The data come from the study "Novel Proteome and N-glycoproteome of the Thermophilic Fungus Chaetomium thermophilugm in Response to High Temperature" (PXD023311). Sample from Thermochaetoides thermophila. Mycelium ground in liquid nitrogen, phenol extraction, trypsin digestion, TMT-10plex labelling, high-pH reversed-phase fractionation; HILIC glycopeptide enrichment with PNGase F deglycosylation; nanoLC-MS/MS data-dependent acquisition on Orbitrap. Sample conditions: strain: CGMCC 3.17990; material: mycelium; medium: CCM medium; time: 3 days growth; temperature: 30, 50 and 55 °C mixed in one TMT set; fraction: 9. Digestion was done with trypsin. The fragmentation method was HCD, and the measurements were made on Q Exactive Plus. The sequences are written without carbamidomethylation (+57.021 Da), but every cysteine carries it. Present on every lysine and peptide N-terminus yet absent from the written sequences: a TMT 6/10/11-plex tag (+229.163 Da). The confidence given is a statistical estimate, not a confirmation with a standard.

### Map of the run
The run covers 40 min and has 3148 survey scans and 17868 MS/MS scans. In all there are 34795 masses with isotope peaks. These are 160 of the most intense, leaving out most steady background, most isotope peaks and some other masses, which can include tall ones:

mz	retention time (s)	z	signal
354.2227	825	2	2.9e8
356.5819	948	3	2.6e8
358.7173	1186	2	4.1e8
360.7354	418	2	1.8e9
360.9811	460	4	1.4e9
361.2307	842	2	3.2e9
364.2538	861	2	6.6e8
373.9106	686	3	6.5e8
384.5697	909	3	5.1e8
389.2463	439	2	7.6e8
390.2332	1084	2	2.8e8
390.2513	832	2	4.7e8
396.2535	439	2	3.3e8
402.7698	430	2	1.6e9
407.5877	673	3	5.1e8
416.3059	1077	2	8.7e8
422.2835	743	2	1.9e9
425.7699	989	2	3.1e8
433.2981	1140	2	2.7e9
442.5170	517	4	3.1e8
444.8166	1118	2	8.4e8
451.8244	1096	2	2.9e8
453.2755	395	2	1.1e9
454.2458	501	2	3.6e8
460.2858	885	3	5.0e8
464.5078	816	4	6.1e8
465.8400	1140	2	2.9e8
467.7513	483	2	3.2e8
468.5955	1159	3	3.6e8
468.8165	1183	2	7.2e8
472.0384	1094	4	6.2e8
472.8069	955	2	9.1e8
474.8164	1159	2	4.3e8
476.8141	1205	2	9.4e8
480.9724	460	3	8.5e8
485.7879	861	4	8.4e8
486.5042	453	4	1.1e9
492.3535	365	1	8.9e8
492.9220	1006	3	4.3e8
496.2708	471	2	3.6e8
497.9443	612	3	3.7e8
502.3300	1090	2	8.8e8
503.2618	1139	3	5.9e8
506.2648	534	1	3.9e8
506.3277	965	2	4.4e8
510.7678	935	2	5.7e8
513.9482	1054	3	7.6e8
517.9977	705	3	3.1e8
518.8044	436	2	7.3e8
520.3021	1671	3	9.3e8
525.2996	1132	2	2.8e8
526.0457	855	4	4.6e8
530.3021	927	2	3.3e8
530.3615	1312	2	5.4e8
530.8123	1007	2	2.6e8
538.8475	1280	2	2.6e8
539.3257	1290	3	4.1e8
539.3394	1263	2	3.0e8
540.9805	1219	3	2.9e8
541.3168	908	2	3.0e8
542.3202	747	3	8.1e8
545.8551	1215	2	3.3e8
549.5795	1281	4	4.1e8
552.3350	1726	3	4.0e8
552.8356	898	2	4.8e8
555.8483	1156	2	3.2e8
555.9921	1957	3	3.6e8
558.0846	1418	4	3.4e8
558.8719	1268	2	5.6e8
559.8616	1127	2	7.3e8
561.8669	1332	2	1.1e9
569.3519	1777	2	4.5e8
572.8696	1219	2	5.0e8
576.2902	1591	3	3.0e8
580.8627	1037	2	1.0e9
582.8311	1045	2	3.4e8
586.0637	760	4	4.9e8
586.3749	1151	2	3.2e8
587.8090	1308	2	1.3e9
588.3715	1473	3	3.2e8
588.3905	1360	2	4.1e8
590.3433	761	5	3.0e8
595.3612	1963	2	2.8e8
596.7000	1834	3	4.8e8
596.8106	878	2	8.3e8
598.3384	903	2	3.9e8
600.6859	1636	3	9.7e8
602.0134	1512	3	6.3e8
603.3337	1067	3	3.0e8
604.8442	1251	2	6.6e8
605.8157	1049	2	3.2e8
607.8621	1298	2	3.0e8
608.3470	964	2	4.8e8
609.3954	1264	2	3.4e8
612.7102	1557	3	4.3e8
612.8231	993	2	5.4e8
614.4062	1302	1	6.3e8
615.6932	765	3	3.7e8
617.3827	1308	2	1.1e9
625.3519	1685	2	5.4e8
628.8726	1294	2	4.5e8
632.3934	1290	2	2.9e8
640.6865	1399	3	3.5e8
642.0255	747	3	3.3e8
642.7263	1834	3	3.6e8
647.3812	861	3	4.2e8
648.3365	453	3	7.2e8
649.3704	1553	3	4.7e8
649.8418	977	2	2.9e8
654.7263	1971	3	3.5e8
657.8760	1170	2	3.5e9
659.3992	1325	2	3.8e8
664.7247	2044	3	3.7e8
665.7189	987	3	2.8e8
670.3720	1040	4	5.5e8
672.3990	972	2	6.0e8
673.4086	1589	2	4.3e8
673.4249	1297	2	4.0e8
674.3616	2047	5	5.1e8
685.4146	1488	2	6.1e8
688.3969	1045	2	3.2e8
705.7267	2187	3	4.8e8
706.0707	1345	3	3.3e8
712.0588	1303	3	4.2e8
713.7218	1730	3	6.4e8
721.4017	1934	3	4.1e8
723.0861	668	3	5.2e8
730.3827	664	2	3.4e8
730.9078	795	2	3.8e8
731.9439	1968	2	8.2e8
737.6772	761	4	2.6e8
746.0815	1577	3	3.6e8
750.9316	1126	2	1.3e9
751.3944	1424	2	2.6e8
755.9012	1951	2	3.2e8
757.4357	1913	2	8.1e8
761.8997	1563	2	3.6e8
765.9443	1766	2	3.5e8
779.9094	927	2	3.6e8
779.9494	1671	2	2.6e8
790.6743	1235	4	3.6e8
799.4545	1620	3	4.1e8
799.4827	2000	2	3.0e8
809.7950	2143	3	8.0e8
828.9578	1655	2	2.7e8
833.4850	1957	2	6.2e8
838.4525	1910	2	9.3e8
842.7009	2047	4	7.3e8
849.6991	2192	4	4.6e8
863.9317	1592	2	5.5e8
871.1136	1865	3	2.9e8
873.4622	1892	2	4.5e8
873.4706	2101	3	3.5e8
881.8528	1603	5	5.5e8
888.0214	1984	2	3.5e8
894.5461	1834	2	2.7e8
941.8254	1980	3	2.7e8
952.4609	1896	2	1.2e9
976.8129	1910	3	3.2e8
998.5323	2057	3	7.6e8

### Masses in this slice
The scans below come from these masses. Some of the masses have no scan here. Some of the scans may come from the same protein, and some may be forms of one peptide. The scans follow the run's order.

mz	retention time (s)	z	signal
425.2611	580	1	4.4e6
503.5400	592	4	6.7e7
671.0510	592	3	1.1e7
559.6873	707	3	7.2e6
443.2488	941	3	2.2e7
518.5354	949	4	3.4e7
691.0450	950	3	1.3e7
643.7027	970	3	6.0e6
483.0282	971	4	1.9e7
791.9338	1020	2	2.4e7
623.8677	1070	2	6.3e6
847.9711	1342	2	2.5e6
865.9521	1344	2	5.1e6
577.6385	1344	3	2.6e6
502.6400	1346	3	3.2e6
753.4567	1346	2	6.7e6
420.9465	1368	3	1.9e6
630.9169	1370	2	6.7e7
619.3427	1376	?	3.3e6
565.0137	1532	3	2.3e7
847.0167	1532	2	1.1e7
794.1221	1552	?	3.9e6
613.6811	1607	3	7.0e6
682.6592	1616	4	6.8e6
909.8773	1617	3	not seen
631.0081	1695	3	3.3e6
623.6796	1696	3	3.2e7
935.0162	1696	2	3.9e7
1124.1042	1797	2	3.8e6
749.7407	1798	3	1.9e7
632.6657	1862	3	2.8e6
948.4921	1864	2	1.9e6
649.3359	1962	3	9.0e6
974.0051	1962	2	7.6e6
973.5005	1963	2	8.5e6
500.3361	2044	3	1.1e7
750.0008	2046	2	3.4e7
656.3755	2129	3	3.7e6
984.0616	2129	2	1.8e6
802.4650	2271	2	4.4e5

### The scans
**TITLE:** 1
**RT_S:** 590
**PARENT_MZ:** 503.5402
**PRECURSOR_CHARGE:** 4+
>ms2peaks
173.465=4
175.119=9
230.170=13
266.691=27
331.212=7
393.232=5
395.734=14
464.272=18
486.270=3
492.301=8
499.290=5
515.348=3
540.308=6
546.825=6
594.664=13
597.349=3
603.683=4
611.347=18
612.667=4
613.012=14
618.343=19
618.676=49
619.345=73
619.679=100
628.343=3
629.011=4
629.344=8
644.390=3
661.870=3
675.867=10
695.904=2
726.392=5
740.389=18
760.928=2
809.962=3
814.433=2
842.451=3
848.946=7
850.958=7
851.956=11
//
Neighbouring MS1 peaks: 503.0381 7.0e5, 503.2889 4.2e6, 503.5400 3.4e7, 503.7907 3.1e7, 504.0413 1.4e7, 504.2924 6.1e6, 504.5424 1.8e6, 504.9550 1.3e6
Assignment: YVEGGKEEEKR
ID confidence: 0.99
Ions assigned: y1 (175.119), y2++ (266.691), y3++ (331.212), y4++ (395.734), y8++ (695.904), y8+++ (464.272), y10++ (809.962), y10+++ (540.308), b1 (393.232), b2 (492.301), b6++ (546.825), b7++ (611.347), b8++ (675.867), b9++ (740.389), b10+++ (613.012), y2-NH3 (515.348), y3-NH3 (644.390), cleaved tag (230.170)

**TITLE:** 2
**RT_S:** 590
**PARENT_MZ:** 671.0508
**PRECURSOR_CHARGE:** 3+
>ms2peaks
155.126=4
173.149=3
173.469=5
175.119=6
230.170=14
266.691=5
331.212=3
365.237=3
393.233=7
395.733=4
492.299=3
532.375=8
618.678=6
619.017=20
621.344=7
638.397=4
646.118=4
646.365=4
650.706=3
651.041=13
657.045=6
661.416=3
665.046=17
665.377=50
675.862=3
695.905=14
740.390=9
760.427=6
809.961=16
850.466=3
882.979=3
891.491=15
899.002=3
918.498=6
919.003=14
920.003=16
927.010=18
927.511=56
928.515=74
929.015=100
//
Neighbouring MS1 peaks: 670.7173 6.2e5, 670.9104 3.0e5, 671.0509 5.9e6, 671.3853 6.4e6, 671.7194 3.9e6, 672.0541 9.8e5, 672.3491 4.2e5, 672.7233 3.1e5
The same neutral mass as scan 1, at another charge and at about the same time. The peaks in common include scan 1's b8++, b9++, y1, y2++, y3++, y4++, y8++ and y10++.
Assignment: YVEGGKEEEKR
ID confidence: 0.99
Ions assigned: y1 (175.119), y2 (532.375), y2++ (266.691), y3 (661.416), y3++ (331.212), y4++ (395.733), y8++ (695.905), y9++ (760.427), y10++ (809.961), b1 (393.233), b2 (492.299), b3 (621.344), b8++ (675.862), b9++ (740.390), a1 (365.237), p-H2O+++ (665.046), p-NH3+++ (665.377), cleaved tag (230.170)

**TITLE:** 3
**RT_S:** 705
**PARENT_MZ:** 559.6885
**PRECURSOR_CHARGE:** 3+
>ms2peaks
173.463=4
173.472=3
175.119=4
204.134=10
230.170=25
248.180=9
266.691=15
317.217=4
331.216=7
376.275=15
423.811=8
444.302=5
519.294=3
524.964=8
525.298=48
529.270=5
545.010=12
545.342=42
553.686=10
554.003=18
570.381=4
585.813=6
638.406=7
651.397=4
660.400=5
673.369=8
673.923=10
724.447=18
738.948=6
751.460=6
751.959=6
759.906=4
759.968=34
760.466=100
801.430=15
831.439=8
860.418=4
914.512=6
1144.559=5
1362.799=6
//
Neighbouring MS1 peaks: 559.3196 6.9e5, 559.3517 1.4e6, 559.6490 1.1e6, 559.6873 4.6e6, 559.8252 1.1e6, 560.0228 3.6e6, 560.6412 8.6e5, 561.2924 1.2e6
Assignment: TATQAEIKK
ID confidence: 0.99
Ions assigned: y1 (376.275), y3++ (423.811), y7++ (638.406), y8++ (673.923), b1 (331.216), b6 (831.439), b8++ (651.397), p-H2O+++ (553.686), cleaved tag (230.170)

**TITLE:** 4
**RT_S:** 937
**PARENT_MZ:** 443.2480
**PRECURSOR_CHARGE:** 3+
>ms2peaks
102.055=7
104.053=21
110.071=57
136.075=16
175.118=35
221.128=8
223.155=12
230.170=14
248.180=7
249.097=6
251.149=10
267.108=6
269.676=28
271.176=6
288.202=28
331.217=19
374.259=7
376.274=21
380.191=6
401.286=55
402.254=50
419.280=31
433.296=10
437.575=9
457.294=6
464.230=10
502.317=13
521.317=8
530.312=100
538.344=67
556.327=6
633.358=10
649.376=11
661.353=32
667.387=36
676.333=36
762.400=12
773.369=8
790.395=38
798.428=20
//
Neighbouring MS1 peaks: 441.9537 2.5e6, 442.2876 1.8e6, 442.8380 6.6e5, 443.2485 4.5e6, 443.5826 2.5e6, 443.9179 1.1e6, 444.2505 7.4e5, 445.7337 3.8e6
Assignment: TAQMEHILR
ID confidence: 0.99
Ions assigned: y1 (175.118), y2 (288.202), y3 (401.286), y4 (538.344), y4++ (269.676), y5 (667.387), y6 (798.428), b1 (331.217), b2 (402.254), b3 (530.312), b4 (661.353), b5 (790.395), b6++ (464.230), y2-NH3 (271.176), y4-NH3 (521.317), y5-H2O (649.376), b5-NH3 (773.369), a2 (374.259), a3 (502.317), a4 (633.358), a5 (762.400), p-NH3+++ (437.575), int(HI-CO) (223.155), int(EH-H2O) (249.097), int(HI) (251.149), int(EH) (267.108), int(EHI) (380.191), imm. E (102.055), imm. M (104.053), imm. H (110.071), cleaved tag (230.170)

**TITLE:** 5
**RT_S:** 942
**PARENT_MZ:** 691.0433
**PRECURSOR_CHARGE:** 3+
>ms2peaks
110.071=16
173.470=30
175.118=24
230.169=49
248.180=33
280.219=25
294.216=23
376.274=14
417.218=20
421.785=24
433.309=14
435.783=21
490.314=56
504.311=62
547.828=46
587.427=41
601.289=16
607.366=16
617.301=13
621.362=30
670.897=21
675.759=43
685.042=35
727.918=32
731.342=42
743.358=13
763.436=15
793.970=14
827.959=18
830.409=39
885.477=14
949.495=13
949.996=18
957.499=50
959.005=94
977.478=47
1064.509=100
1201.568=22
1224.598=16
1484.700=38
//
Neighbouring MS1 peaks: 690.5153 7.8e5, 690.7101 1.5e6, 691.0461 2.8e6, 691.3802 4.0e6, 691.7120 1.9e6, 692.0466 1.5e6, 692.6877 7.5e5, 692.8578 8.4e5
Assignment: KPWHSFVNAENQR
ID confidence: 0.99
Ions assigned: y1 (175.118), y3 (417.218), y5 (617.301), y6 (731.342), y7 (830.409), y8 (977.478), y9 (1064.509), y10 (1201.568), y10++ (601.289), y12 (1484.700), b1 (587.427), b1++ (294.216), b3++ (435.783), b4++ (504.311), b5++ (547.828), b6++ (621.362), b7++ (670.897), b8++ (727.918), b9++ (763.436), b10++ (827.959), p-H2O+++ (685.042), imm. H (110.071), cleaved tag (230.169)

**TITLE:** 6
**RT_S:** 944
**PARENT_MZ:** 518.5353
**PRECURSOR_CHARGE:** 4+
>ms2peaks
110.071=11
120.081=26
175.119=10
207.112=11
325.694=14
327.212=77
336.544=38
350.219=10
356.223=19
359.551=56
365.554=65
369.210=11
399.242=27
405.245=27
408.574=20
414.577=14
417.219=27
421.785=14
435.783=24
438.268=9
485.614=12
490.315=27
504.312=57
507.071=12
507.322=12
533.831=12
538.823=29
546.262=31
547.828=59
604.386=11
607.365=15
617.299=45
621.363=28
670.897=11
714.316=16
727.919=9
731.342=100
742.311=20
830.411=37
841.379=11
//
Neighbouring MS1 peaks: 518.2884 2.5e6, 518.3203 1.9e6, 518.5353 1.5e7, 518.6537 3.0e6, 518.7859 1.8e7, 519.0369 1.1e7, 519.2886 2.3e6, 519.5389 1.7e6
The same neutral mass as scan 5, at another charge and at about the same time. Shared peaks include that scan's b6++, b7++, b8++, y1, y3, y5, y6 and y7.
Assignment: KPWHSFVNAENQR
ID confidence: 0.99
Ions assigned: y1 (175.119), y3 (417.219), y4 (546.262), y5 (617.299), y6 (731.342), y7 (830.411), b3++ (435.783), b4++ (504.312), b4+++ (336.544), b5++ (547.828), b5+++ (365.554), b6++ (621.363), b6+++ (414.577), b7++ (670.897), b8++ (727.919), b8+++ (485.614), y6-NH3 (714.316), b5-H2O++ (538.823), imm. H (110.071), imm. F (120.081)

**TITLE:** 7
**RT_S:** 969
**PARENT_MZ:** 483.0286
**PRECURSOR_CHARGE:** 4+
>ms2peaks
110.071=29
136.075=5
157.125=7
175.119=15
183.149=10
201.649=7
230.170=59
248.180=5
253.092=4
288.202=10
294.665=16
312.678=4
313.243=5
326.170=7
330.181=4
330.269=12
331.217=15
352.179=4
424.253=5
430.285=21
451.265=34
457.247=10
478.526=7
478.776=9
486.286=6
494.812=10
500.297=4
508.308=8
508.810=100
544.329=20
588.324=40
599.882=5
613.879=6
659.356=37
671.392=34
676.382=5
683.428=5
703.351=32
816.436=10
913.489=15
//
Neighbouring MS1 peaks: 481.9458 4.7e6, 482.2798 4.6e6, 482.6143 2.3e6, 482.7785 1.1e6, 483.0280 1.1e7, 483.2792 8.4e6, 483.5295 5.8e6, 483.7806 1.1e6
Assignment: TVNDKPIDHYLR
ID confidence: 0.99
Ions assigned: y1 (175.119), y2 (288.202), y3 (451.265), y4 (588.324), y4++ (294.665), y5 (703.351), y5++ (352.179), y6 (816.436), y7 (913.489), y7++ (457.247), y8+++ (424.253), b1 (331.217), b2 (430.285), b3 (544.329), b4 (659.356), b5++ (508.810), b7++ (613.879), b8++ (671.392), b5-NH3++ (500.297), p-H2O++++ (478.526), p-NH3++++ (478.776), int(DH) (253.092), int(PID) (326.170), int(DKPI) (683.428), imm. H (110.071), imm. Y (136.075), cleaved tag (230.170)

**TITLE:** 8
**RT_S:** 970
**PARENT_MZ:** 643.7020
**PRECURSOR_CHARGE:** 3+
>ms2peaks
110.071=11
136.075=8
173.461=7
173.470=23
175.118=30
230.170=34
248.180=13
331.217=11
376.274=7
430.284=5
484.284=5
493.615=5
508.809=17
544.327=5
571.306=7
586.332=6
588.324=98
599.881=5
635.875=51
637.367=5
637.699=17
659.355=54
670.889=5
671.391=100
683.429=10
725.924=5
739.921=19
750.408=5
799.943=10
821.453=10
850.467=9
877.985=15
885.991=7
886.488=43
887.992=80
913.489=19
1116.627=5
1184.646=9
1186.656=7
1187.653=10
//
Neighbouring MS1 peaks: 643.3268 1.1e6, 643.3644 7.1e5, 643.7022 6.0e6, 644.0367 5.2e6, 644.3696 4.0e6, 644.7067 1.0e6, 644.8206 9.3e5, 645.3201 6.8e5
Same neutral mass as scan 7, in a different charge state and at about the same time. Shared peaks include that scan's b2, b3, b4, b5++, b8++, y1, y4 and y7.
Assignment: TVNDKPIDHYLR
ID confidence: 0.99
Ions assigned: y1 (175.118), y4 (588.324), y7 (913.489), y8++ (635.875), y10++ (750.408), y11++ (799.943), b1 (331.217), b2 (430.284), b3 (544.327), b4 (659.355), b5++ (508.809), b8++ (671.391), b9++ (739.921), b10++ (821.453), b11++ (877.985), p-H2O+++ (637.699), int(DKPI) (683.429), imm. H (110.071), imm. Y (136.075), cleaved tag (230.170)

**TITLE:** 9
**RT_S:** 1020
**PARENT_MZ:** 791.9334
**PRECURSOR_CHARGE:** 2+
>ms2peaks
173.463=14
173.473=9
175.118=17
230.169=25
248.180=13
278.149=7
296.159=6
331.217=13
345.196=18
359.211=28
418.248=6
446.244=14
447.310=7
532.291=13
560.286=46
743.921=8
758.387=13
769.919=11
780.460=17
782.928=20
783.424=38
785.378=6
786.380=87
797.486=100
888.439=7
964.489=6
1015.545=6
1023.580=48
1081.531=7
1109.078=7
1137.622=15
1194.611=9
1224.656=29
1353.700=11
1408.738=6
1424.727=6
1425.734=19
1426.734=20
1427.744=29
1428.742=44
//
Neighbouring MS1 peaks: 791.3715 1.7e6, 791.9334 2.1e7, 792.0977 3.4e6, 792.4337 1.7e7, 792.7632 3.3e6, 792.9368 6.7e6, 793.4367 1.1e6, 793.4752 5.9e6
Assignment: ESNPEPPTLITR
ID confidence: 0.99
Ions assigned: y1 (175.118), y7 (797.486), y9 (1023.580), y10 (1137.622), y11 (1224.656), b1 (359.211), b2 (446.244), b3 (560.286), b5 (786.380), b8 (1081.531), b9 (1194.611), b11 (1408.738), y7-NH3 (780.460), a1 (331.217), a2 (418.248), a3 (532.291), a5 (758.387), p-H2O++ (782.928), p-NH3++ (783.424), int(PPT-H2O) (278.149), int(PPT) (296.159), cleaved tag (230.169)

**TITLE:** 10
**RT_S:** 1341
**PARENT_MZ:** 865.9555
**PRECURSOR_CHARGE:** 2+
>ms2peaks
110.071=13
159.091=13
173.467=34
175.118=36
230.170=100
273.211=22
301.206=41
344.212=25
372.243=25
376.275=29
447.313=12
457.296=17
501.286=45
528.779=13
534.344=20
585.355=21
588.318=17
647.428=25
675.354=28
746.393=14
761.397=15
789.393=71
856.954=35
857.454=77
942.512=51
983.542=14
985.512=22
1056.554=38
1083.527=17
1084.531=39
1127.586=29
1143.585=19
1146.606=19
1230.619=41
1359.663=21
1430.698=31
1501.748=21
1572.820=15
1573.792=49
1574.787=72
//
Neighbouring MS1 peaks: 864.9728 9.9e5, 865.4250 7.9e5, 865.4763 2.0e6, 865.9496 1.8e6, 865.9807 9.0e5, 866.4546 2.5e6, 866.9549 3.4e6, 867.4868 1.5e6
Assignment: AAESSNPVAAWSGVR
ID confidence: 0.99
Ions assigned: y1 (175.118), y7 (746.393), y9 (942.512), y10++ (528.779), y11 (1143.585), y12 (1230.619), y13 (1359.663), y14 (1430.698), b1 (301.206), b2 (372.243), b3 (501.286), b4 (588.318), b5 (675.354), b6 (789.393), b8 (985.512), b9 (1056.554), b10 (1127.586), a1 (273.211), a6 (761.397), p-H2O++ (856.954), imm. W (159.091), cleaved tag (230.170)

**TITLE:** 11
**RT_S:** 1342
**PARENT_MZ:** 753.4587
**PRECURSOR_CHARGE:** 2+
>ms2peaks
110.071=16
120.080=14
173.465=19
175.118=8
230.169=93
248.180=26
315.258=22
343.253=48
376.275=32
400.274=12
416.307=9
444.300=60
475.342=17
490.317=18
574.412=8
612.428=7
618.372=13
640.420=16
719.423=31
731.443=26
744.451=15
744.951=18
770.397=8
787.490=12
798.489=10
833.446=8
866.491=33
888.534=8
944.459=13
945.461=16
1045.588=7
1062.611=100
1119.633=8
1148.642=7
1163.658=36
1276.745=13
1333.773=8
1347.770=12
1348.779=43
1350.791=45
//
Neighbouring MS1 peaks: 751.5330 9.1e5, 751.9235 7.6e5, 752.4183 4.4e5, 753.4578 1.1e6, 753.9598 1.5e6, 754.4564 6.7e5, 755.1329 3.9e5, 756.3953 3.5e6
Assignment: LTPVFTQNK
ID confidence: 0.99
Ions assigned: y1 (376.275), y2 (490.317), y3 (618.372), y4 (719.423), y5 (866.491), y7 (1062.611), y8 (1163.658), b1 (343.253), b2 (444.300), b4 (640.420), b5 (787.490), b6 (888.534), y7-NH3 (1045.588), a1 (315.258), a2 (416.307), a4 (612.428), p-H2O++ (744.451), imm. F (120.080), cleaved tag (230.169), p-H2O++ isotope (744.951)

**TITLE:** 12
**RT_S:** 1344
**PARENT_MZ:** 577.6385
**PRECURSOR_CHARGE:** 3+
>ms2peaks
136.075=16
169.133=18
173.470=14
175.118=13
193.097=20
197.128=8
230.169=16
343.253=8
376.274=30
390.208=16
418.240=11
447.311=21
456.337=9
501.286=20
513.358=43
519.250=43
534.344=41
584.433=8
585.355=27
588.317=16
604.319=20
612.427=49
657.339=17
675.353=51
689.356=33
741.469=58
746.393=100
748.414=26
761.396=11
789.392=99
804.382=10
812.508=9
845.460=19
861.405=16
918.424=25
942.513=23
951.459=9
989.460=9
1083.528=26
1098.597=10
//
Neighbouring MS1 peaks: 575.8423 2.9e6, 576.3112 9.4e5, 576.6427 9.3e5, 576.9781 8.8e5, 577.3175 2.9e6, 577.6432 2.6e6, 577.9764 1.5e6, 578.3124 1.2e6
The same neutral mass as scan 10, in a different charge state and at about the same time. Shared peaks include that scan's b3, b4, b5, b6, y1, y7 and y9.
Assignment: AAESSNPVAAWSGVR
ID confidence: 0.99
Ions assigned: y1 (175.118), y4 (418.240), y5 (604.319), y7 (746.393), y8 (845.460), y9 (942.513), b3 (501.286), b4 (588.317), b5 (675.353), b6 (789.392), b5-H2O (657.339), a6 (761.396), cleaved tag (230.169)

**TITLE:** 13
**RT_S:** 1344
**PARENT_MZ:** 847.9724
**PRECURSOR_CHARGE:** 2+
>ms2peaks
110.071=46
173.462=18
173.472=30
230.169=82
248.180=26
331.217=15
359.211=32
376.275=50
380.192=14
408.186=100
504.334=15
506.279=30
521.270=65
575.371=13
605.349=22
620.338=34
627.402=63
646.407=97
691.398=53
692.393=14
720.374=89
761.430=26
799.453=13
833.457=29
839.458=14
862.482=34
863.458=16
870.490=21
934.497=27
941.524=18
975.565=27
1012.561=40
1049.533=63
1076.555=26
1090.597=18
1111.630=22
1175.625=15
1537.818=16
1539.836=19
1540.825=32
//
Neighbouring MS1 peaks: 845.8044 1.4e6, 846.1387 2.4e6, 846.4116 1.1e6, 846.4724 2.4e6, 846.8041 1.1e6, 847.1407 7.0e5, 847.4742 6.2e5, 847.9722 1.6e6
Assignment: EFVDITN[Deamidated]AAQK
ID confidence: 0.99
Ions assigned: y1 (376.275), y2 (504.334), y3 (575.371), y4 (646.407), y5 (761.430), y6 (862.482), y7 (975.565), y8 (1090.597), b1 (359.211), b2 (506.279), b3 (605.349), b4 (720.374), b5 (833.457), b6 (934.497), b7 (1049.533), a1 (331.217), p-NH3++ (839.458), cleaved tag (230.169)

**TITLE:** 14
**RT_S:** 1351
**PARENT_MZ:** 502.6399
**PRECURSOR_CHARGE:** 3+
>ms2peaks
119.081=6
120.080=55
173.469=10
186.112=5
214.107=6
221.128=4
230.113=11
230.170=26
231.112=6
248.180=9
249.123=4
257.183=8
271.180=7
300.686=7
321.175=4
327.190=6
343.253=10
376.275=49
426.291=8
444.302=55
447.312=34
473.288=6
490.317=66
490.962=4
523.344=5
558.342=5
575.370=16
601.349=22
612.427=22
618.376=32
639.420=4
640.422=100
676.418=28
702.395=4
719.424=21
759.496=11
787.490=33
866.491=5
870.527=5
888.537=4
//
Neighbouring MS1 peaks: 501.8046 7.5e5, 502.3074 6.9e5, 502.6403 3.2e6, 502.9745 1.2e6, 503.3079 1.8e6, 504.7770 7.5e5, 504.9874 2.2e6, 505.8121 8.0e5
The same neutral mass as scan 11, at another charge and at about the same time. Recurring here: that scan's b4, b5, b6, y1, y2, y3, y4 and y5.
Assignment: LTPVFTQNK
ID confidence: 0.99
Ions assigned: y1 (376.275), y2 (490.317), y3 (618.376), y4 (719.424), y5 (866.491), b1 (343.253), b2 (444.302), b4 (640.422), b5 (787.490), b6 (888.537), y2-NH3 (473.288), y3-NH3 (601.349), y4-NH3 (702.395), b2-H2O (426.291), b3-H2O (523.344), b6-H2O (870.527), a4 (612.427), a5 (759.496), int(FT-CO) (221.128), int(TQ) (230.113), int(FT-H2O) (231.112), int(FT) (249.123), imm. F (120.080), cleaved tag (230.170)

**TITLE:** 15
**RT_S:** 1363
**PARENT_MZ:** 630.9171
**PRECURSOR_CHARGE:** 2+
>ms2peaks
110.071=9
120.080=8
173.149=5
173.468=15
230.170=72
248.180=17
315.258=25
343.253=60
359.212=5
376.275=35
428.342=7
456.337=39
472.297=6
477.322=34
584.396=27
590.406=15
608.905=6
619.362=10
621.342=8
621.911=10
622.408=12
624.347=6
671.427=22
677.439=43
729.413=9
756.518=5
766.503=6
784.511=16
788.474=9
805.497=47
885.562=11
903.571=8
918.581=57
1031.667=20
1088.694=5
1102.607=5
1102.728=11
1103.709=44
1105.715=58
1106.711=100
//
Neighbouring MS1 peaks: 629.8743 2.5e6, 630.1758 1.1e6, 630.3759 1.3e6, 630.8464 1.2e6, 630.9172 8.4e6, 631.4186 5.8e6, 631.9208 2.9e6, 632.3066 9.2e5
Assignment: LIQSITK
ID confidence: 0.99
Ions assigned: y1 (376.275), y2 (477.322), y3 (590.406), y4 (677.439), y5 (805.497), y6 (918.581), b1 (343.253), b2 (456.337), b3 (584.396), b4 (671.427), b5 (784.511), b6 (885.562), y5-NH3 (788.474), b5-H2O (766.503), a1 (315.258), a2 (428.342), a5 (756.518), p-H2O++ (621.911), p-NH3++ (622.408), cleaved tag (230.170)

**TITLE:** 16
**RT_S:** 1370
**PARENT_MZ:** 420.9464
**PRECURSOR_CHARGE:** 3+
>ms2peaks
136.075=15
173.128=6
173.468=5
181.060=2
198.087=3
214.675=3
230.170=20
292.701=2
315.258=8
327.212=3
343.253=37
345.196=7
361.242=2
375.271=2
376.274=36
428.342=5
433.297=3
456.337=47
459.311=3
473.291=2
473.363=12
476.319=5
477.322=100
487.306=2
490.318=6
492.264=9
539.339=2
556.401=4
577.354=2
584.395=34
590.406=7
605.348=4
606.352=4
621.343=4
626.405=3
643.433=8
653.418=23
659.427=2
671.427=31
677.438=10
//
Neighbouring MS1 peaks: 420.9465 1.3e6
The same neutral mass as scan 15, in a different charge state and at about the same time. Recurring here: scan 15's b1, b2, b3, b4, y1, y2, y3 and y4.
Assignment: LIQSITK
ID confidence: 0.99
Ions assigned: y1 (376.274), y2 (477.322), y3 (590.406), y4 (677.438), b1 (343.253), b2 (456.337), b3 (584.395), b4 (671.427), y2-H2O (459.311), y4-H2O (659.427), b4-H2O (653.418), a1 (315.258), a2 (428.342), a3 (556.401), a4 (643.433), cleaved tag (230.170)

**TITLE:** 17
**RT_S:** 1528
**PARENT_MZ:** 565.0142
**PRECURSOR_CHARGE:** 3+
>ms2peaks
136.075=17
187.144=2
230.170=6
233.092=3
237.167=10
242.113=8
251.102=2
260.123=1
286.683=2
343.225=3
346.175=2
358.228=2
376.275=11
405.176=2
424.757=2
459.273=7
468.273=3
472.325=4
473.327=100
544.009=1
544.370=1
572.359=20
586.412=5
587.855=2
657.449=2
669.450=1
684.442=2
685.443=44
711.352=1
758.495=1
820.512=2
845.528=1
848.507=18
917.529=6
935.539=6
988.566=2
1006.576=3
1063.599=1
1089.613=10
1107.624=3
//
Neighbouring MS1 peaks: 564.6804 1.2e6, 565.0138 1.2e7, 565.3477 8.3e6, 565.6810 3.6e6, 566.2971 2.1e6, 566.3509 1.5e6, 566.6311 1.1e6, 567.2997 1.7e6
Assignment: QTLLYSATLPK
ID confidence: 0.99
Ions assigned: y1 (376.275), y2 (473.327), y2++ (237.167), y3 (586.412), y5 (758.495), y6 (845.528), b1 (358.228), b2 (459.273), b3 (572.359), b4 (685.443), b5 (848.507), b6 (935.539), b7 (1006.576), b8 (1107.624), y4-H2O (669.450), b6-H2O (917.529), b7-H2O (988.566), b8-H2O (1089.613), a3 (544.370), a4 (657.449), a5 (820.512), int(YS-H2O) (233.092), int(SAT-H2O) (242.113), int(YS) (251.102), int(SAT) (260.123), imm. Y (136.075), cleaved tag (230.170)

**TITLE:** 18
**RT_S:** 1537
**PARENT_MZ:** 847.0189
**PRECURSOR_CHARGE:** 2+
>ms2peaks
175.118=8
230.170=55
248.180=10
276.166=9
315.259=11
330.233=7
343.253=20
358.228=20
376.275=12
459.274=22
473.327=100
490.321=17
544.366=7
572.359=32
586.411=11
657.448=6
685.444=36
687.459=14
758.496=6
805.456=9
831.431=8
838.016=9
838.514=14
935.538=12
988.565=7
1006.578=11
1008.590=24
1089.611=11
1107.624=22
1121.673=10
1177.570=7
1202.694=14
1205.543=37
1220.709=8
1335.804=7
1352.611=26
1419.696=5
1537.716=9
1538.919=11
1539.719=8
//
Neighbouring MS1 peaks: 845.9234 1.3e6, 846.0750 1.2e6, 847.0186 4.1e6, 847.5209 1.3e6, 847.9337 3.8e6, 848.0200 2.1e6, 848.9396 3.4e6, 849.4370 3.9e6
The same neutral mass as scan 17, in a different charge state and at about the same time. The peaks in common include that scan's b4, b6, b7, b8, y1, y2, y3 and y5.
Assignment: QTLLYSATLPK
ID confidence: 0.99
Ions assigned: y1 (376.275), y2 (473.327), y3 (586.411), y4 (687.459), y5 (758.496), y7 (1008.590), y8 (1121.673), y10 (1335.804), b1 (358.228), b2 (459.274), b3 (572.359), b4 (685.444), b6 (935.538), b7 (1006.578), b8 (1107.624), b9 (1220.709), b7-H2O (988.565), b8-H2O (1089.611), b9-H2O (1202.694), a1 (330.233), a3 (544.366), a4 (657.448), p-H2O++ (838.016), cleaved tag (230.170), p-H2O++ isotope (838.514)
Probable co-eluting peptide: IFPTACEELETR (2+, m/z 847.94): y1 (175.118), y2 (276.166), b2 (490.321), b8 (1177.570), y10 (1205.543), y11 (1352.611), b10 (1419.696)

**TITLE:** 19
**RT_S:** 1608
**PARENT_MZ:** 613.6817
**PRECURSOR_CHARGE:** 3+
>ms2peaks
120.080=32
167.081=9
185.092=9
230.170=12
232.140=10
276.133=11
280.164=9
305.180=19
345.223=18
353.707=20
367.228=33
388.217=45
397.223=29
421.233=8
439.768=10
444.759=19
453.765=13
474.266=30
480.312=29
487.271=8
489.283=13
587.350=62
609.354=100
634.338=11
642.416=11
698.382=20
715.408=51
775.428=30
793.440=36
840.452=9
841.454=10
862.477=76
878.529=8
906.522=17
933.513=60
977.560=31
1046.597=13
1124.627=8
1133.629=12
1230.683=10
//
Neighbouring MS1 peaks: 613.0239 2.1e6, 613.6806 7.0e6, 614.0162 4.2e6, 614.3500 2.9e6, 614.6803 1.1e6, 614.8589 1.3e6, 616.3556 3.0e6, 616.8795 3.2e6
Assignment: HIEPSLAFQLELGR
ID confidence: 0.99
Ions assigned: y2 (232.140), y3 (345.223), y4 (474.266), y5 (587.350), y6 (715.408), y7 (862.477), y8 (933.513), y9 (1046.597), y10 (1133.629), y11 (1230.683), b1 (367.228), b2 (480.312), b3 (609.354), b3++ (305.180), b4++ (353.707), b5 (793.440), b5++ (397.223), b6 (906.522), b6++ (453.765), b7 (977.560), b7++ (489.283), b8 (1124.627), y6-NH3 (698.382), b5-H2O (775.428), b5-H2O++ (388.217), b6-H2O++ (444.759), a6 (878.529), int(PS-H2O) (167.081), int(PS) (185.092), int(FQ) (276.133), imm. F (120.080), cleaved tag (230.170)

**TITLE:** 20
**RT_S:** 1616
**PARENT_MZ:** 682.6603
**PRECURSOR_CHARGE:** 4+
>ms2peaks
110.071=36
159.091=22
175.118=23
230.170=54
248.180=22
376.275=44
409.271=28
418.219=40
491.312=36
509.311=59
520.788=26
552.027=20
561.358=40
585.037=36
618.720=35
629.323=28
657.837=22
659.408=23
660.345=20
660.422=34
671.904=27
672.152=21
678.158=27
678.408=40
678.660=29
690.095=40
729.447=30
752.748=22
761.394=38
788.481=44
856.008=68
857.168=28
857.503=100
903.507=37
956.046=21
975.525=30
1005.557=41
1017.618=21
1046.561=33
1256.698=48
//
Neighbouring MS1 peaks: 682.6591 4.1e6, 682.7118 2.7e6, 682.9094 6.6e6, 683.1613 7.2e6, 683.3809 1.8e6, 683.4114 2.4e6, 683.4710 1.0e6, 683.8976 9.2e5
Assignment: KVMAEPKPIATLTLEGWR
ID confidence: 0.99
Ions assigned: y1 (175.118), y3 (418.219), y5 (660.345), y6 (761.394), y8 (975.525), y9 (1046.561), y11 (1256.698), y13++ (856.008), y15++ (956.046), b3++ (409.271), b5 (1017.618), b5++ (509.311), b7+++ (491.312), b9+++ (561.358), b10+++ (585.037), b11+++ (618.720), b13+++ (690.095), p-H2O++++ (678.158), p-NH3++++ (678.408), imm. W (159.091), cleaved tag (230.170), p-NH3++++ isotope (678.660)
Probable co-eluting peptide: TIWVFEHDGAGNLK (3+, m/z 682.38): y1 (376.275), y4 (660.422), b4 (729.447), y6 (788.481), y7 (903.507), b6 (1005.557)

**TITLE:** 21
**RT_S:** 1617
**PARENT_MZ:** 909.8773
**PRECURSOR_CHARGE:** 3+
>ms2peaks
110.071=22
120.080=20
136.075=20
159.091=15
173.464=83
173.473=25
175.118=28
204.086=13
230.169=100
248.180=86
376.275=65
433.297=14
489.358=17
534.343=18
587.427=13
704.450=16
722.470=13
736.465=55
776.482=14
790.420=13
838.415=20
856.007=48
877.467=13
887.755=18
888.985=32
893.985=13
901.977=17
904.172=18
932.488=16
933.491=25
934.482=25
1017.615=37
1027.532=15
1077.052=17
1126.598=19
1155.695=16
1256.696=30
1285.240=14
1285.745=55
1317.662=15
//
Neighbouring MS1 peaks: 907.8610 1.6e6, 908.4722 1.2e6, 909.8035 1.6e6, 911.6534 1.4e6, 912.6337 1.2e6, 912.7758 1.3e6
Same neutral mass as scan 20, in a different charge state and at about the same time. Shared peaks include scan 20's b5, y1, y11 and y13++.
Assignment: KVMAEPKPIATLTLEGWR
ID confidence: 0.90
Ions assigned: y1 (175.118), y11 (1256.696), y13++ (856.007), b1 (587.427), b5 (1017.615), b7++ (736.465), b15++ (1155.695), b8-NH3++ (776.482), imm. W (159.091), cleaved tag (230.169)

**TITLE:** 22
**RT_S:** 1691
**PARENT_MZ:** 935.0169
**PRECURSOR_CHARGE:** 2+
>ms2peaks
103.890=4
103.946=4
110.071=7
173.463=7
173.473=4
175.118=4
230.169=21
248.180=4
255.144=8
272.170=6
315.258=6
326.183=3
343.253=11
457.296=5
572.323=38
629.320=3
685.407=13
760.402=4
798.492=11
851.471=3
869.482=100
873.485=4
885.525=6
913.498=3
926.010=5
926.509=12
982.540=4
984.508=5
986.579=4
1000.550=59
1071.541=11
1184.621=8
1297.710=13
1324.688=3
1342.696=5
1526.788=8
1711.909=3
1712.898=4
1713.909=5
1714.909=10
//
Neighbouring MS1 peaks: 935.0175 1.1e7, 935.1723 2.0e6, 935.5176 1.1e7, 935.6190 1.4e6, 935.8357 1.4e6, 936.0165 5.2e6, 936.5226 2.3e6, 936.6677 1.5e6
Assignment: LNDLLSDPTSGIAAPR
ID confidence: 0.99
Ions assigned: y1 (175.118), y2 (272.170), y9 (869.482), y10 (984.508), y11 (1071.541), y12 (1184.621), y13 (1297.710), y15 (1526.788), b1 (343.253), b2 (457.296), b3 (572.323), b4 (685.407), b5 (798.492), b6 (885.525), b7 (1000.550), b11 (1342.696), y2-NH3 (255.144), y3-NH3 (326.183), y9-H2O (851.471), b7-H2O (982.540), b11-H2O (1324.688), a1 (315.258), p-H2O++ (926.010), p-NH3++ (926.509), cleaved tag (230.169)

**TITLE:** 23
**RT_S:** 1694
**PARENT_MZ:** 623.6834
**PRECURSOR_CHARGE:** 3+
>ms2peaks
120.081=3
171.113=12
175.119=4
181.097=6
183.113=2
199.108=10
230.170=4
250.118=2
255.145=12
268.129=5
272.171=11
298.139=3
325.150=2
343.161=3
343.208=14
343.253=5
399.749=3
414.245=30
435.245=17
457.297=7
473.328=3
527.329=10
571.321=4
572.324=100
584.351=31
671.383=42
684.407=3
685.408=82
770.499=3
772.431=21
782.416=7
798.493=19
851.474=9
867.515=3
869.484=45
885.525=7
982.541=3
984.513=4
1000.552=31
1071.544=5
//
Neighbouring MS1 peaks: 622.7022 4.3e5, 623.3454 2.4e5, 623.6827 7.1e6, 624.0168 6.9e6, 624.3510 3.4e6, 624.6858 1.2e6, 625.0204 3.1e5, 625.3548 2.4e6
Same neutral mass as scan 22, in a different charge state and at about the same time. Recurring here: scan 22's b5, b6, b7, y1, y2, y9, y10 and y11.
Assignment: LNDLLSDPTSGIAAPR
ID confidence: 0.90
Ions assigned: y1 (175.119), y2 (272.171), y3 (343.208), y4 (414.245), y5 (527.329), y6 (584.351), y7 (671.383), y8 (772.431), y9 (869.484), y9++ (435.245), y10 (984.513), y11 (1071.544), b1 (343.253), b2 (457.297), b3 (572.324), b4 (685.408), b5 (798.493), b6 (885.525), b7 (1000.552), y2-NH3 (255.145), y9-H2O (851.474), b6-H2O (867.515), b7-H2O (982.541), a5 (770.499), int(GI) (171.113), int(PT-H2O) (181.097), int(PT) (199.108), int(NDL) (343.161), cleaved tag (230.170)

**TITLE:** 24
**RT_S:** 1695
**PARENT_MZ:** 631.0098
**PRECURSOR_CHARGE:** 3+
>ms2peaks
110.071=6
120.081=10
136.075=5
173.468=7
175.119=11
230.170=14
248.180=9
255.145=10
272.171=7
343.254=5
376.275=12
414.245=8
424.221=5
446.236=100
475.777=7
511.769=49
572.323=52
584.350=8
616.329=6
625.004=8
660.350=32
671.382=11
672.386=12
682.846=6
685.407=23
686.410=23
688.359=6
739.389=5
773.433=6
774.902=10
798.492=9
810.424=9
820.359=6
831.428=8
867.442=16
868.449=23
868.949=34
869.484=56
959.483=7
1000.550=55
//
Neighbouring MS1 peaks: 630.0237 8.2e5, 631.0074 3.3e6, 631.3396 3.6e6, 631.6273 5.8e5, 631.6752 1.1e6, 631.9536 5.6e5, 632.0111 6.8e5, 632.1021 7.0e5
Relative to scan 23, this peptide measures about 21.98 Da heavier. The peaks in common include scan 23's b4, b5, y1, y2, y4, y6, y7 and y9.
Assignment: LNDLLSDPTSGIAAPR and a sodium ion in place of a proton (+21.982 Da), position not fixed by the fragments
ID confidence: 0.90
Ions assigned: y1 (175.119), y2 (272.171), y4 (414.245), y6 (584.350), y7 (671.382), y9 (869.484), y13++ (660.350), b1 (343.254), b3 (572.323), b4 (685.407), b5 (798.492), y2-NH3 (255.145), p-H2O+++ (625.004), cleaved tag (230.170)

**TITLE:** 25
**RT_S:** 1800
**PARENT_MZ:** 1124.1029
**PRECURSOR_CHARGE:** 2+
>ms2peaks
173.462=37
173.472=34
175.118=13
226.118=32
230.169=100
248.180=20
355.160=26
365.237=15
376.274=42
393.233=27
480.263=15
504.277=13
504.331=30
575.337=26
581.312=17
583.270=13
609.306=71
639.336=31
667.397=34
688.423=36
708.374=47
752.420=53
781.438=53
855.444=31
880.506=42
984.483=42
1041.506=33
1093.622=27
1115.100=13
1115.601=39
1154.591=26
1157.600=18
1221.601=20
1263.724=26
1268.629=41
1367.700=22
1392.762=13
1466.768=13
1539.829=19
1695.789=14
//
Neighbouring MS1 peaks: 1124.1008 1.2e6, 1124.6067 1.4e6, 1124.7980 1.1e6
Assignment: YSEVFEGINVVNYQK
ID confidence: 0.99
Ions assigned: y1 (376.274), y2 (504.331), y3 (667.397), y4 (781.438), y5 (880.506), y7 (1093.622), y9 (1263.724), y10 (1392.762), y11 (1539.829), b1 (393.233), b2 (480.263), b3 (609.306), b4 (708.374), b5 (855.444), b6 (984.483), b7 (1041.506), b8 (1154.591), b9 (1268.629), b10 (1367.700), b11 (1466.768), a1 (365.237), a3 (581.312), p-H2O++ (1115.100), p-NH3++ (1115.601), cleaved tag (230.169)

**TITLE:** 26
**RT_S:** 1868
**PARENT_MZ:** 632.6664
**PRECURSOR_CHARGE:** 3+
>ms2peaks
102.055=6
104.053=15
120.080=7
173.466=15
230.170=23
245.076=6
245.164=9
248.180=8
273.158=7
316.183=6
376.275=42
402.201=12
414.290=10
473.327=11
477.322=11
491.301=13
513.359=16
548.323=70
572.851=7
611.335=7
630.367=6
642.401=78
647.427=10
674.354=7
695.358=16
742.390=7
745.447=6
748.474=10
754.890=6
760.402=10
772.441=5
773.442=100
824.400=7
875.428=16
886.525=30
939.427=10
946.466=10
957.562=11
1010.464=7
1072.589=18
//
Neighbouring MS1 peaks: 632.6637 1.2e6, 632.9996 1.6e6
Assignment: ALVEMLADEM[Oxidation]GDK
ID confidence: 0.99
Ions assigned: y1 (376.275), y2 (491.301), y3 (548.323), y4 (695.358), y5 (824.400), y6 (939.427), y7 (1010.464), b2 (414.290), b3 (513.359), b4 (642.401), b5 (773.442), b6 (886.525), b7 (957.562), b8 (1072.589), y5-CH4SO (760.402), y6-CH4SO (875.428), y7-CH4SO (946.466), a5 (745.447), p-CH4SO+++ (611.335), int(DE) (245.076), imm. E (102.055), imm. M (104.053), cleaved tag (230.170)

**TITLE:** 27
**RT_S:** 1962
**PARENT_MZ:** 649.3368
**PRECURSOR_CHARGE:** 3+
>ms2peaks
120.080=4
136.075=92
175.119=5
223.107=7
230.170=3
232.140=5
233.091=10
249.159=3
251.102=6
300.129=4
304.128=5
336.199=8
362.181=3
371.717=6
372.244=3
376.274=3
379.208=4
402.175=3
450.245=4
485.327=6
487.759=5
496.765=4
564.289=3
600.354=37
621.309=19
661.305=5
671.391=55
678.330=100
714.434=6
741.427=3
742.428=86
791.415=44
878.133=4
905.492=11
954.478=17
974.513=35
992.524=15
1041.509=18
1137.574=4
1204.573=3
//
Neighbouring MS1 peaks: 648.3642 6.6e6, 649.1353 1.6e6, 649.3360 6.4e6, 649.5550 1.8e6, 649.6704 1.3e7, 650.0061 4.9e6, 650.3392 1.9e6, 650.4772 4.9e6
Assignment: AALDAAYSYLGGNAFGR
ID confidence: 0.99
Ions assigned: y1 (175.119), y2 (232.140), y3 (379.208), y4 (450.245), y5 (564.289), y6 (621.309), y7 (678.330), y8 (791.415), y9 (954.478), y10 (1041.509), y11 (1204.573), b2 (372.244), b3 (485.327), b4 (600.354), b5 (671.391), b6 (742.428), b7 (905.492), b8 (992.524), y3-NH3 (362.181), y7-NH3 (661.305), b8-H2O (974.513), b9-H2O (1137.574), a6 (714.434), int(YS-CO) (223.107), int(YS-H2O) (233.091), int(YS) (251.102), int(GGNA) (300.129), imm. F (120.080), imm. Y (136.075), cleaved tag (230.170)

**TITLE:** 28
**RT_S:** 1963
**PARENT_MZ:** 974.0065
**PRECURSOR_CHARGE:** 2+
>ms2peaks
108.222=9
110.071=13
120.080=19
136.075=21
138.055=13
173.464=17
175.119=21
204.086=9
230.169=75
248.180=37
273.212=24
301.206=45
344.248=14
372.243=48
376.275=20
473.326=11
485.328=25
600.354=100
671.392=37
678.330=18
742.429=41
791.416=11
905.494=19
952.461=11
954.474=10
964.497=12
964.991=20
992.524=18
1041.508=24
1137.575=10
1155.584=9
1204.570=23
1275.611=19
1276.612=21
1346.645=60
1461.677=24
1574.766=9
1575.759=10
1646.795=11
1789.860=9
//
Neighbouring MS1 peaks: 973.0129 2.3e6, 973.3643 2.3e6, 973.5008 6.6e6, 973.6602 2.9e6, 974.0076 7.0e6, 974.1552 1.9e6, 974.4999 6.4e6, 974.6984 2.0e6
Assignment: AALDAAYSYLGGNAFGR via the M+1 peak
ID confidence: 0.99
Ions assigned: y1 (175.119), y7 (678.330), y8 (791.416), y9 (954.474), y10 (1041.508), y11 (1204.570), y12 (1275.611), y13 (1346.645), y14 (1461.677), y15 (1574.766), b1 (301.206), b2 (372.243), b3 (485.328), b4 (600.354), b5 (671.392), b6 (742.429), b7 (905.494), b8 (992.524), b9 (1155.584), b9-H2O (1137.575), a1 (273.212), a2 (344.248), p-H2O++ (964.497), p-NH3++ (964.991), imm. F (120.080), imm. Y (136.075), cleaved tag (230.169), y12 isotope (1276.612), y15 isotope (1575.759)

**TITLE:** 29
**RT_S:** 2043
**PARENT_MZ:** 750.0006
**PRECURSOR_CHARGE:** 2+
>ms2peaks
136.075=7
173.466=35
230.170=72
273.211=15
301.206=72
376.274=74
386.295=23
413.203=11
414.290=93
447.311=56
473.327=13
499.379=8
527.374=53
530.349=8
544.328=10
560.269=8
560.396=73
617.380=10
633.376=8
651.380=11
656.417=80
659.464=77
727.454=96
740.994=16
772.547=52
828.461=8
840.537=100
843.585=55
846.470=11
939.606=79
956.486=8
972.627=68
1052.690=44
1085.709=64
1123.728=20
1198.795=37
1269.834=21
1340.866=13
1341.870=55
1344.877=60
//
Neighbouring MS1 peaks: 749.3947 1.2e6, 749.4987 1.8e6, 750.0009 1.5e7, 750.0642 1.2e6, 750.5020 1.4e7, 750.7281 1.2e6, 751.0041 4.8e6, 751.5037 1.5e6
Assignment: AIIEAIVLAK
ID confidence: 0.99
Ions assigned: y1 (376.274), y2 (447.311), y3 (560.396), y4 (659.464), y5 (772.547), y6 (843.585), y7 (972.627), y8 (1085.709), y9 (1198.795), b1 (301.206), b2 (414.290), b3 (527.374), b4 (656.417), b5 (727.454), b6 (840.537), b7 (939.606), b8 (1052.690), b9 (1123.728), a1 (273.211), a2 (386.295), a3 (499.379), p-H2O++ (740.994), cleaved tag (230.170)

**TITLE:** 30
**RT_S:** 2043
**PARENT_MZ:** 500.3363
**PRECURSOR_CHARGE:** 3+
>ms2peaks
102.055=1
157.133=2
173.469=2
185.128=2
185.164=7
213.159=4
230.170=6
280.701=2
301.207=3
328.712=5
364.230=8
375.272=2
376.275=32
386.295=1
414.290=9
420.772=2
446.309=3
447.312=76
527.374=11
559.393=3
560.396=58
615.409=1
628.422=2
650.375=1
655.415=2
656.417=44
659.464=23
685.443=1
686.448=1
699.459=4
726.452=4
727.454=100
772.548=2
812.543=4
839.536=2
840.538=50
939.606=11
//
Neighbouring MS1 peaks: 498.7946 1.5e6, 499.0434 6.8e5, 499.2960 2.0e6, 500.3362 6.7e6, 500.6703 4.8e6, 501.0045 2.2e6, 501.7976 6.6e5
The same neutral mass as scan 29, at another charge and at about the same time. The peaks in common include that scan's b5, b6, b7, y1, y2, y3, y4 and y5.
Assignment: AIIEAIVLAK
ID confidence: 0.99
Ions assigned: y1 (376.275), y2 (447.312), y3 (560.396), y3++ (280.701), y4 (659.464), y5 (772.548), b1 (301.207), b2 (414.290), b3 (527.374), b4 (656.417), b5 (727.454), b6 (840.538), b7 (939.606), a2 (386.295), a4 (628.422), a5 (699.459), a6 (812.543), int(AI-CO) (157.133), int(AI) (185.128), int(IV-CO) (185.164), int(IV) (213.159), imm. E (102.055), cleaved tag (230.170)

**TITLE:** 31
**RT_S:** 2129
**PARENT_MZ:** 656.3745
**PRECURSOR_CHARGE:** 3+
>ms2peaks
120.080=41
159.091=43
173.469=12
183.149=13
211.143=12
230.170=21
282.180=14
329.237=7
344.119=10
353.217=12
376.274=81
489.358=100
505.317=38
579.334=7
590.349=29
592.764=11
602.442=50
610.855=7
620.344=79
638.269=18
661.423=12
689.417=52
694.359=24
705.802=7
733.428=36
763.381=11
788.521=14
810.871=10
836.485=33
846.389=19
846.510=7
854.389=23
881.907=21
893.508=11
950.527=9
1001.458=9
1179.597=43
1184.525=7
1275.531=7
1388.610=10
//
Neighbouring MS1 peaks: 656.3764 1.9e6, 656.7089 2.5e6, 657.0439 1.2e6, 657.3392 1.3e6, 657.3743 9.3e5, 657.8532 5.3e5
Assignment: VFNVFGGNDWLLK
ID confidence: 0.99
Ions assigned: y1 (376.274), y2 (489.358), y3 (602.442), y4 (788.521), b1 (329.237), b3 (590.349), b4 (689.417), b5 (836.485), b6 (893.508), b7 (950.527), b9 (1179.597), a4 (661.423), int(GGND) (344.119), imm. F (120.080), imm. W (159.091), cleaved tag (230.170)

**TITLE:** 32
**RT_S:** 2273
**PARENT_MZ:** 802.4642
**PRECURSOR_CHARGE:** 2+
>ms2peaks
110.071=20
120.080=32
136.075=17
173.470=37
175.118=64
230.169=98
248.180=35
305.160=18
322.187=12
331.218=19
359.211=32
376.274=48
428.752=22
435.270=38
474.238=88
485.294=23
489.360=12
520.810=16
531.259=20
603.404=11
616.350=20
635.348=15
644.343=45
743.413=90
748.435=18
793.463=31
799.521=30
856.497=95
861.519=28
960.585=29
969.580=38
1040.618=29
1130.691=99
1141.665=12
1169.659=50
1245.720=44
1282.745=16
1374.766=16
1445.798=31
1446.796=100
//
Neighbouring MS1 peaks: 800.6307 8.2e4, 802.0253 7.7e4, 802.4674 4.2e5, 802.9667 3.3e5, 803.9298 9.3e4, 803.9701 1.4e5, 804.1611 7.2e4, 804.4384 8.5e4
Assignment: EN[Deamidated]GLVLLAELFR
ID confidence: 0.99
Ions assigned: y1 (175.118), y2 (322.187), y3 (435.270), y5 (635.348), y6 (748.435), y7 (861.519), y8 (960.585), y10 (1130.691), y11 (1245.720), b1 (359.211), b2 (474.238), b3 (531.259), b4 (644.343), b5 (743.413), b6 (856.497), b7 (969.580), b8 (1040.618), b9 (1169.659), b10 (1282.745), y2-NH3 (305.160), a1 (331.218), a4 (616.350), a9 (1141.665), p-H2O++ (793.463), imm. F (120.080), cleaved tag (230.169)

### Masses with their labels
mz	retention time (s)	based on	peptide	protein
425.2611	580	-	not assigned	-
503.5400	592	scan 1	YVEGGKEEEKR	V-type proton ATPase subunit C (G0SEQ7)
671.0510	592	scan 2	YVEGGKEEEKR	V-type proton ATPase subunit C (G0SEQ7)
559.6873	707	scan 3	TATQAEIKK	DnaJ homolog 1, mitochondrial (G0S3Q7)
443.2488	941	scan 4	TAQMEHILR	Acetyl-CoA carboxylase-like protein (G0S3L5)
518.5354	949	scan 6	KPWHSFVNAENQR	Casein kinase II subunit alpha (G0SF20)
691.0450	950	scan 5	KPWHSFVNAENQR	Casein kinase II subunit alpha (G0SF20)
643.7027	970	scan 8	TVNDKPIDHYLR	V-type proton ATPase subunit C (G0SEQ7)
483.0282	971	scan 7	TVNDKPIDHYLR	V-type proton ATPase subunit C (G0SEQ7)
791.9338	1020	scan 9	ESNPEPPTLITR	ATP-dependent RNA helicase (G0S5I5)
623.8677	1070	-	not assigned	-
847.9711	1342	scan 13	EFVDITN[Deamidated]AAQK	ATP-dependent RNA helicase (G0S5I5)
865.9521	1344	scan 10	AAESSNPVAAWSGVR	Acetyl-CoA carboxylase-like protein (G0S3L5)
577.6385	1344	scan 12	AAESSNPVAAWSGVR	Acetyl-CoA carboxylase-like protein (G0S3L5)
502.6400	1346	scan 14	LTPVFTQNK	Acetyl-CoA carboxylase-like protein (G0S3L5)
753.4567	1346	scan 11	LTPVFTQNK	Acetyl-CoA carboxylase-like protein (G0S3L5)
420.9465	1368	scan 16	LIQSITK	ATP-dependent RNA helicase (G0S5I5)
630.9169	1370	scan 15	LIQSITK	ATP-dependent RNA helicase (G0S5I5)
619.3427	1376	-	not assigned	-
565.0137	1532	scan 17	QTLLYSATLPK	ATP-dependent RNA helicase (G0S5I5)
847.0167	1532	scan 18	QTLLYSATLPK	ATP-dependent RNA helicase (G0S5I5)
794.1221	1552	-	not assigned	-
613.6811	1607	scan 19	HIEPSLAFQLELGR	Acetyl-CoA carboxylase-like protein (G0S3L5)
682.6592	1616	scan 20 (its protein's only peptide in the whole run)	KVMAEPKPIATLTLEGWR	Peptidyl-tRNA hydrolase-like protein (G0S241) (rests on one peptide)
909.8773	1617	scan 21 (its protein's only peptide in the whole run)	KVMAEPKPIATLTLEGWR	Peptidyl-tRNA hydrolase-like protein (G0S241) (rests on one peptide)
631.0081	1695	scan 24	LNDLLSDPTSGIAAPR with a sodium ion in place of a proton (+21.982 Da); the site is not settled	ATP-dependent RNA helicase (G0S5I5)
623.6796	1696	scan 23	LNDLLSDPTSGIAAPR	ATP-dependent RNA helicase (G0S5I5)
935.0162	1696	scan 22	LNDLLSDPTSGIAAPR	ATP-dependent RNA helicase (G0S5I5)
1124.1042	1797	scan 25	YSEVFEGINVVNYQK	Casein kinase II subunit alpha (G0SF20)
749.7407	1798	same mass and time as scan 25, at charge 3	YSEVFEGINVVNYQK	Casein kinase II subunit alpha (G0SF20)
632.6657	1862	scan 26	ALVEMLADEM[Oxidation]GDK	DnaJ homolog 1, mitochondrial (G0S3Q7)
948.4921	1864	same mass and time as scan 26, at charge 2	ALVEMLADEM[Oxidation]GDK	DnaJ homolog 1, mitochondrial (G0S3Q7)
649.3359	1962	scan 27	AALDAAYSYLGGNAFGR	V-type proton ATPase subunit C (G0SEQ7)
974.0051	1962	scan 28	AALDAAYSYLGGNAFGR via the M+1 peak	V-type proton ATPase subunit C (G0SEQ7)
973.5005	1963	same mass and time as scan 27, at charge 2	AALDAAYSYLGGNAFGR	V-type proton ATPase subunit C (G0SEQ7)
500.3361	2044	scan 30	AIIEAIVLAK	Large ribosomal subunit protein mL50 (G0S991)
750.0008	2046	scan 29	AIIEAIVLAK	Large ribosomal subunit protein mL50 (G0S991)
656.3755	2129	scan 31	VFNVFGGNDWLLK	Large ribosomal subunit protein mL50 (G0S991)
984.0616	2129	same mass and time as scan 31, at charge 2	VFNVFGGNDWLLK	Large ribosomal subunit protein mL50 (G0S991)
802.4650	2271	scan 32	EN[Deamidated]GLVLLAELFR	Large ribosomal subunit protein mL50 (G0S991)

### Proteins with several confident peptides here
- Scans 1, 2, 7, 8, 27 and 28: 3 peptides of V-type proton ATPase subunit C (CTHT_0059350, G0SEQ7, Chaetomium thermophilum). These scans cover residues 92-103, 253-263 and 328-344 of its 384 residues.
- Scans 3 and 26: 2 peptides of DnaJ homolog 1, mitochondrial (CTHT_0030270, G0S3Q7, Chaetomium thermophilum). These scans cover residues 50-58 and 411-423 of its 490 residues.
- Scans 4, 10, 11, 12, 14 and 19: 4 peptides of Acetyl-CoA carboxylase-like protein (CTHT_0021690, G0S3L5, Chaetomium thermophilum). These scans cover residues 1041-1049, 1323-1336, 1342-1350 and 2262-2276 of its 2297 residues.
- Scans 5, 6 and 25: 2 peptides of Casein kinase II subunit alpha (CTHT_0060510, G0SF20, Chaetomium thermophilum). These scans cover residues 134-148 and 369-381 of its 436 residues.
- Scans 9, 13, 15, 16, 17, 18, 22, 23 and 24: 5 peptides of ATP-dependent RNA helicase (CTHT_0033080, G0S5I5, Chaetomium thermophilum). These scans cover residues 64-75, 88-94, 221-236, 273-283 and 502-512 of its 632 residues.
- Scans 29, 30, 31 and 32: 3 peptides of Large ribosomal subunit protein mL50 (CTHT_0044990, G0S991, Chaetomium thermophilum). These scans cover residues 183-192, 209-221 and 1096-1107 of its 1139 residues.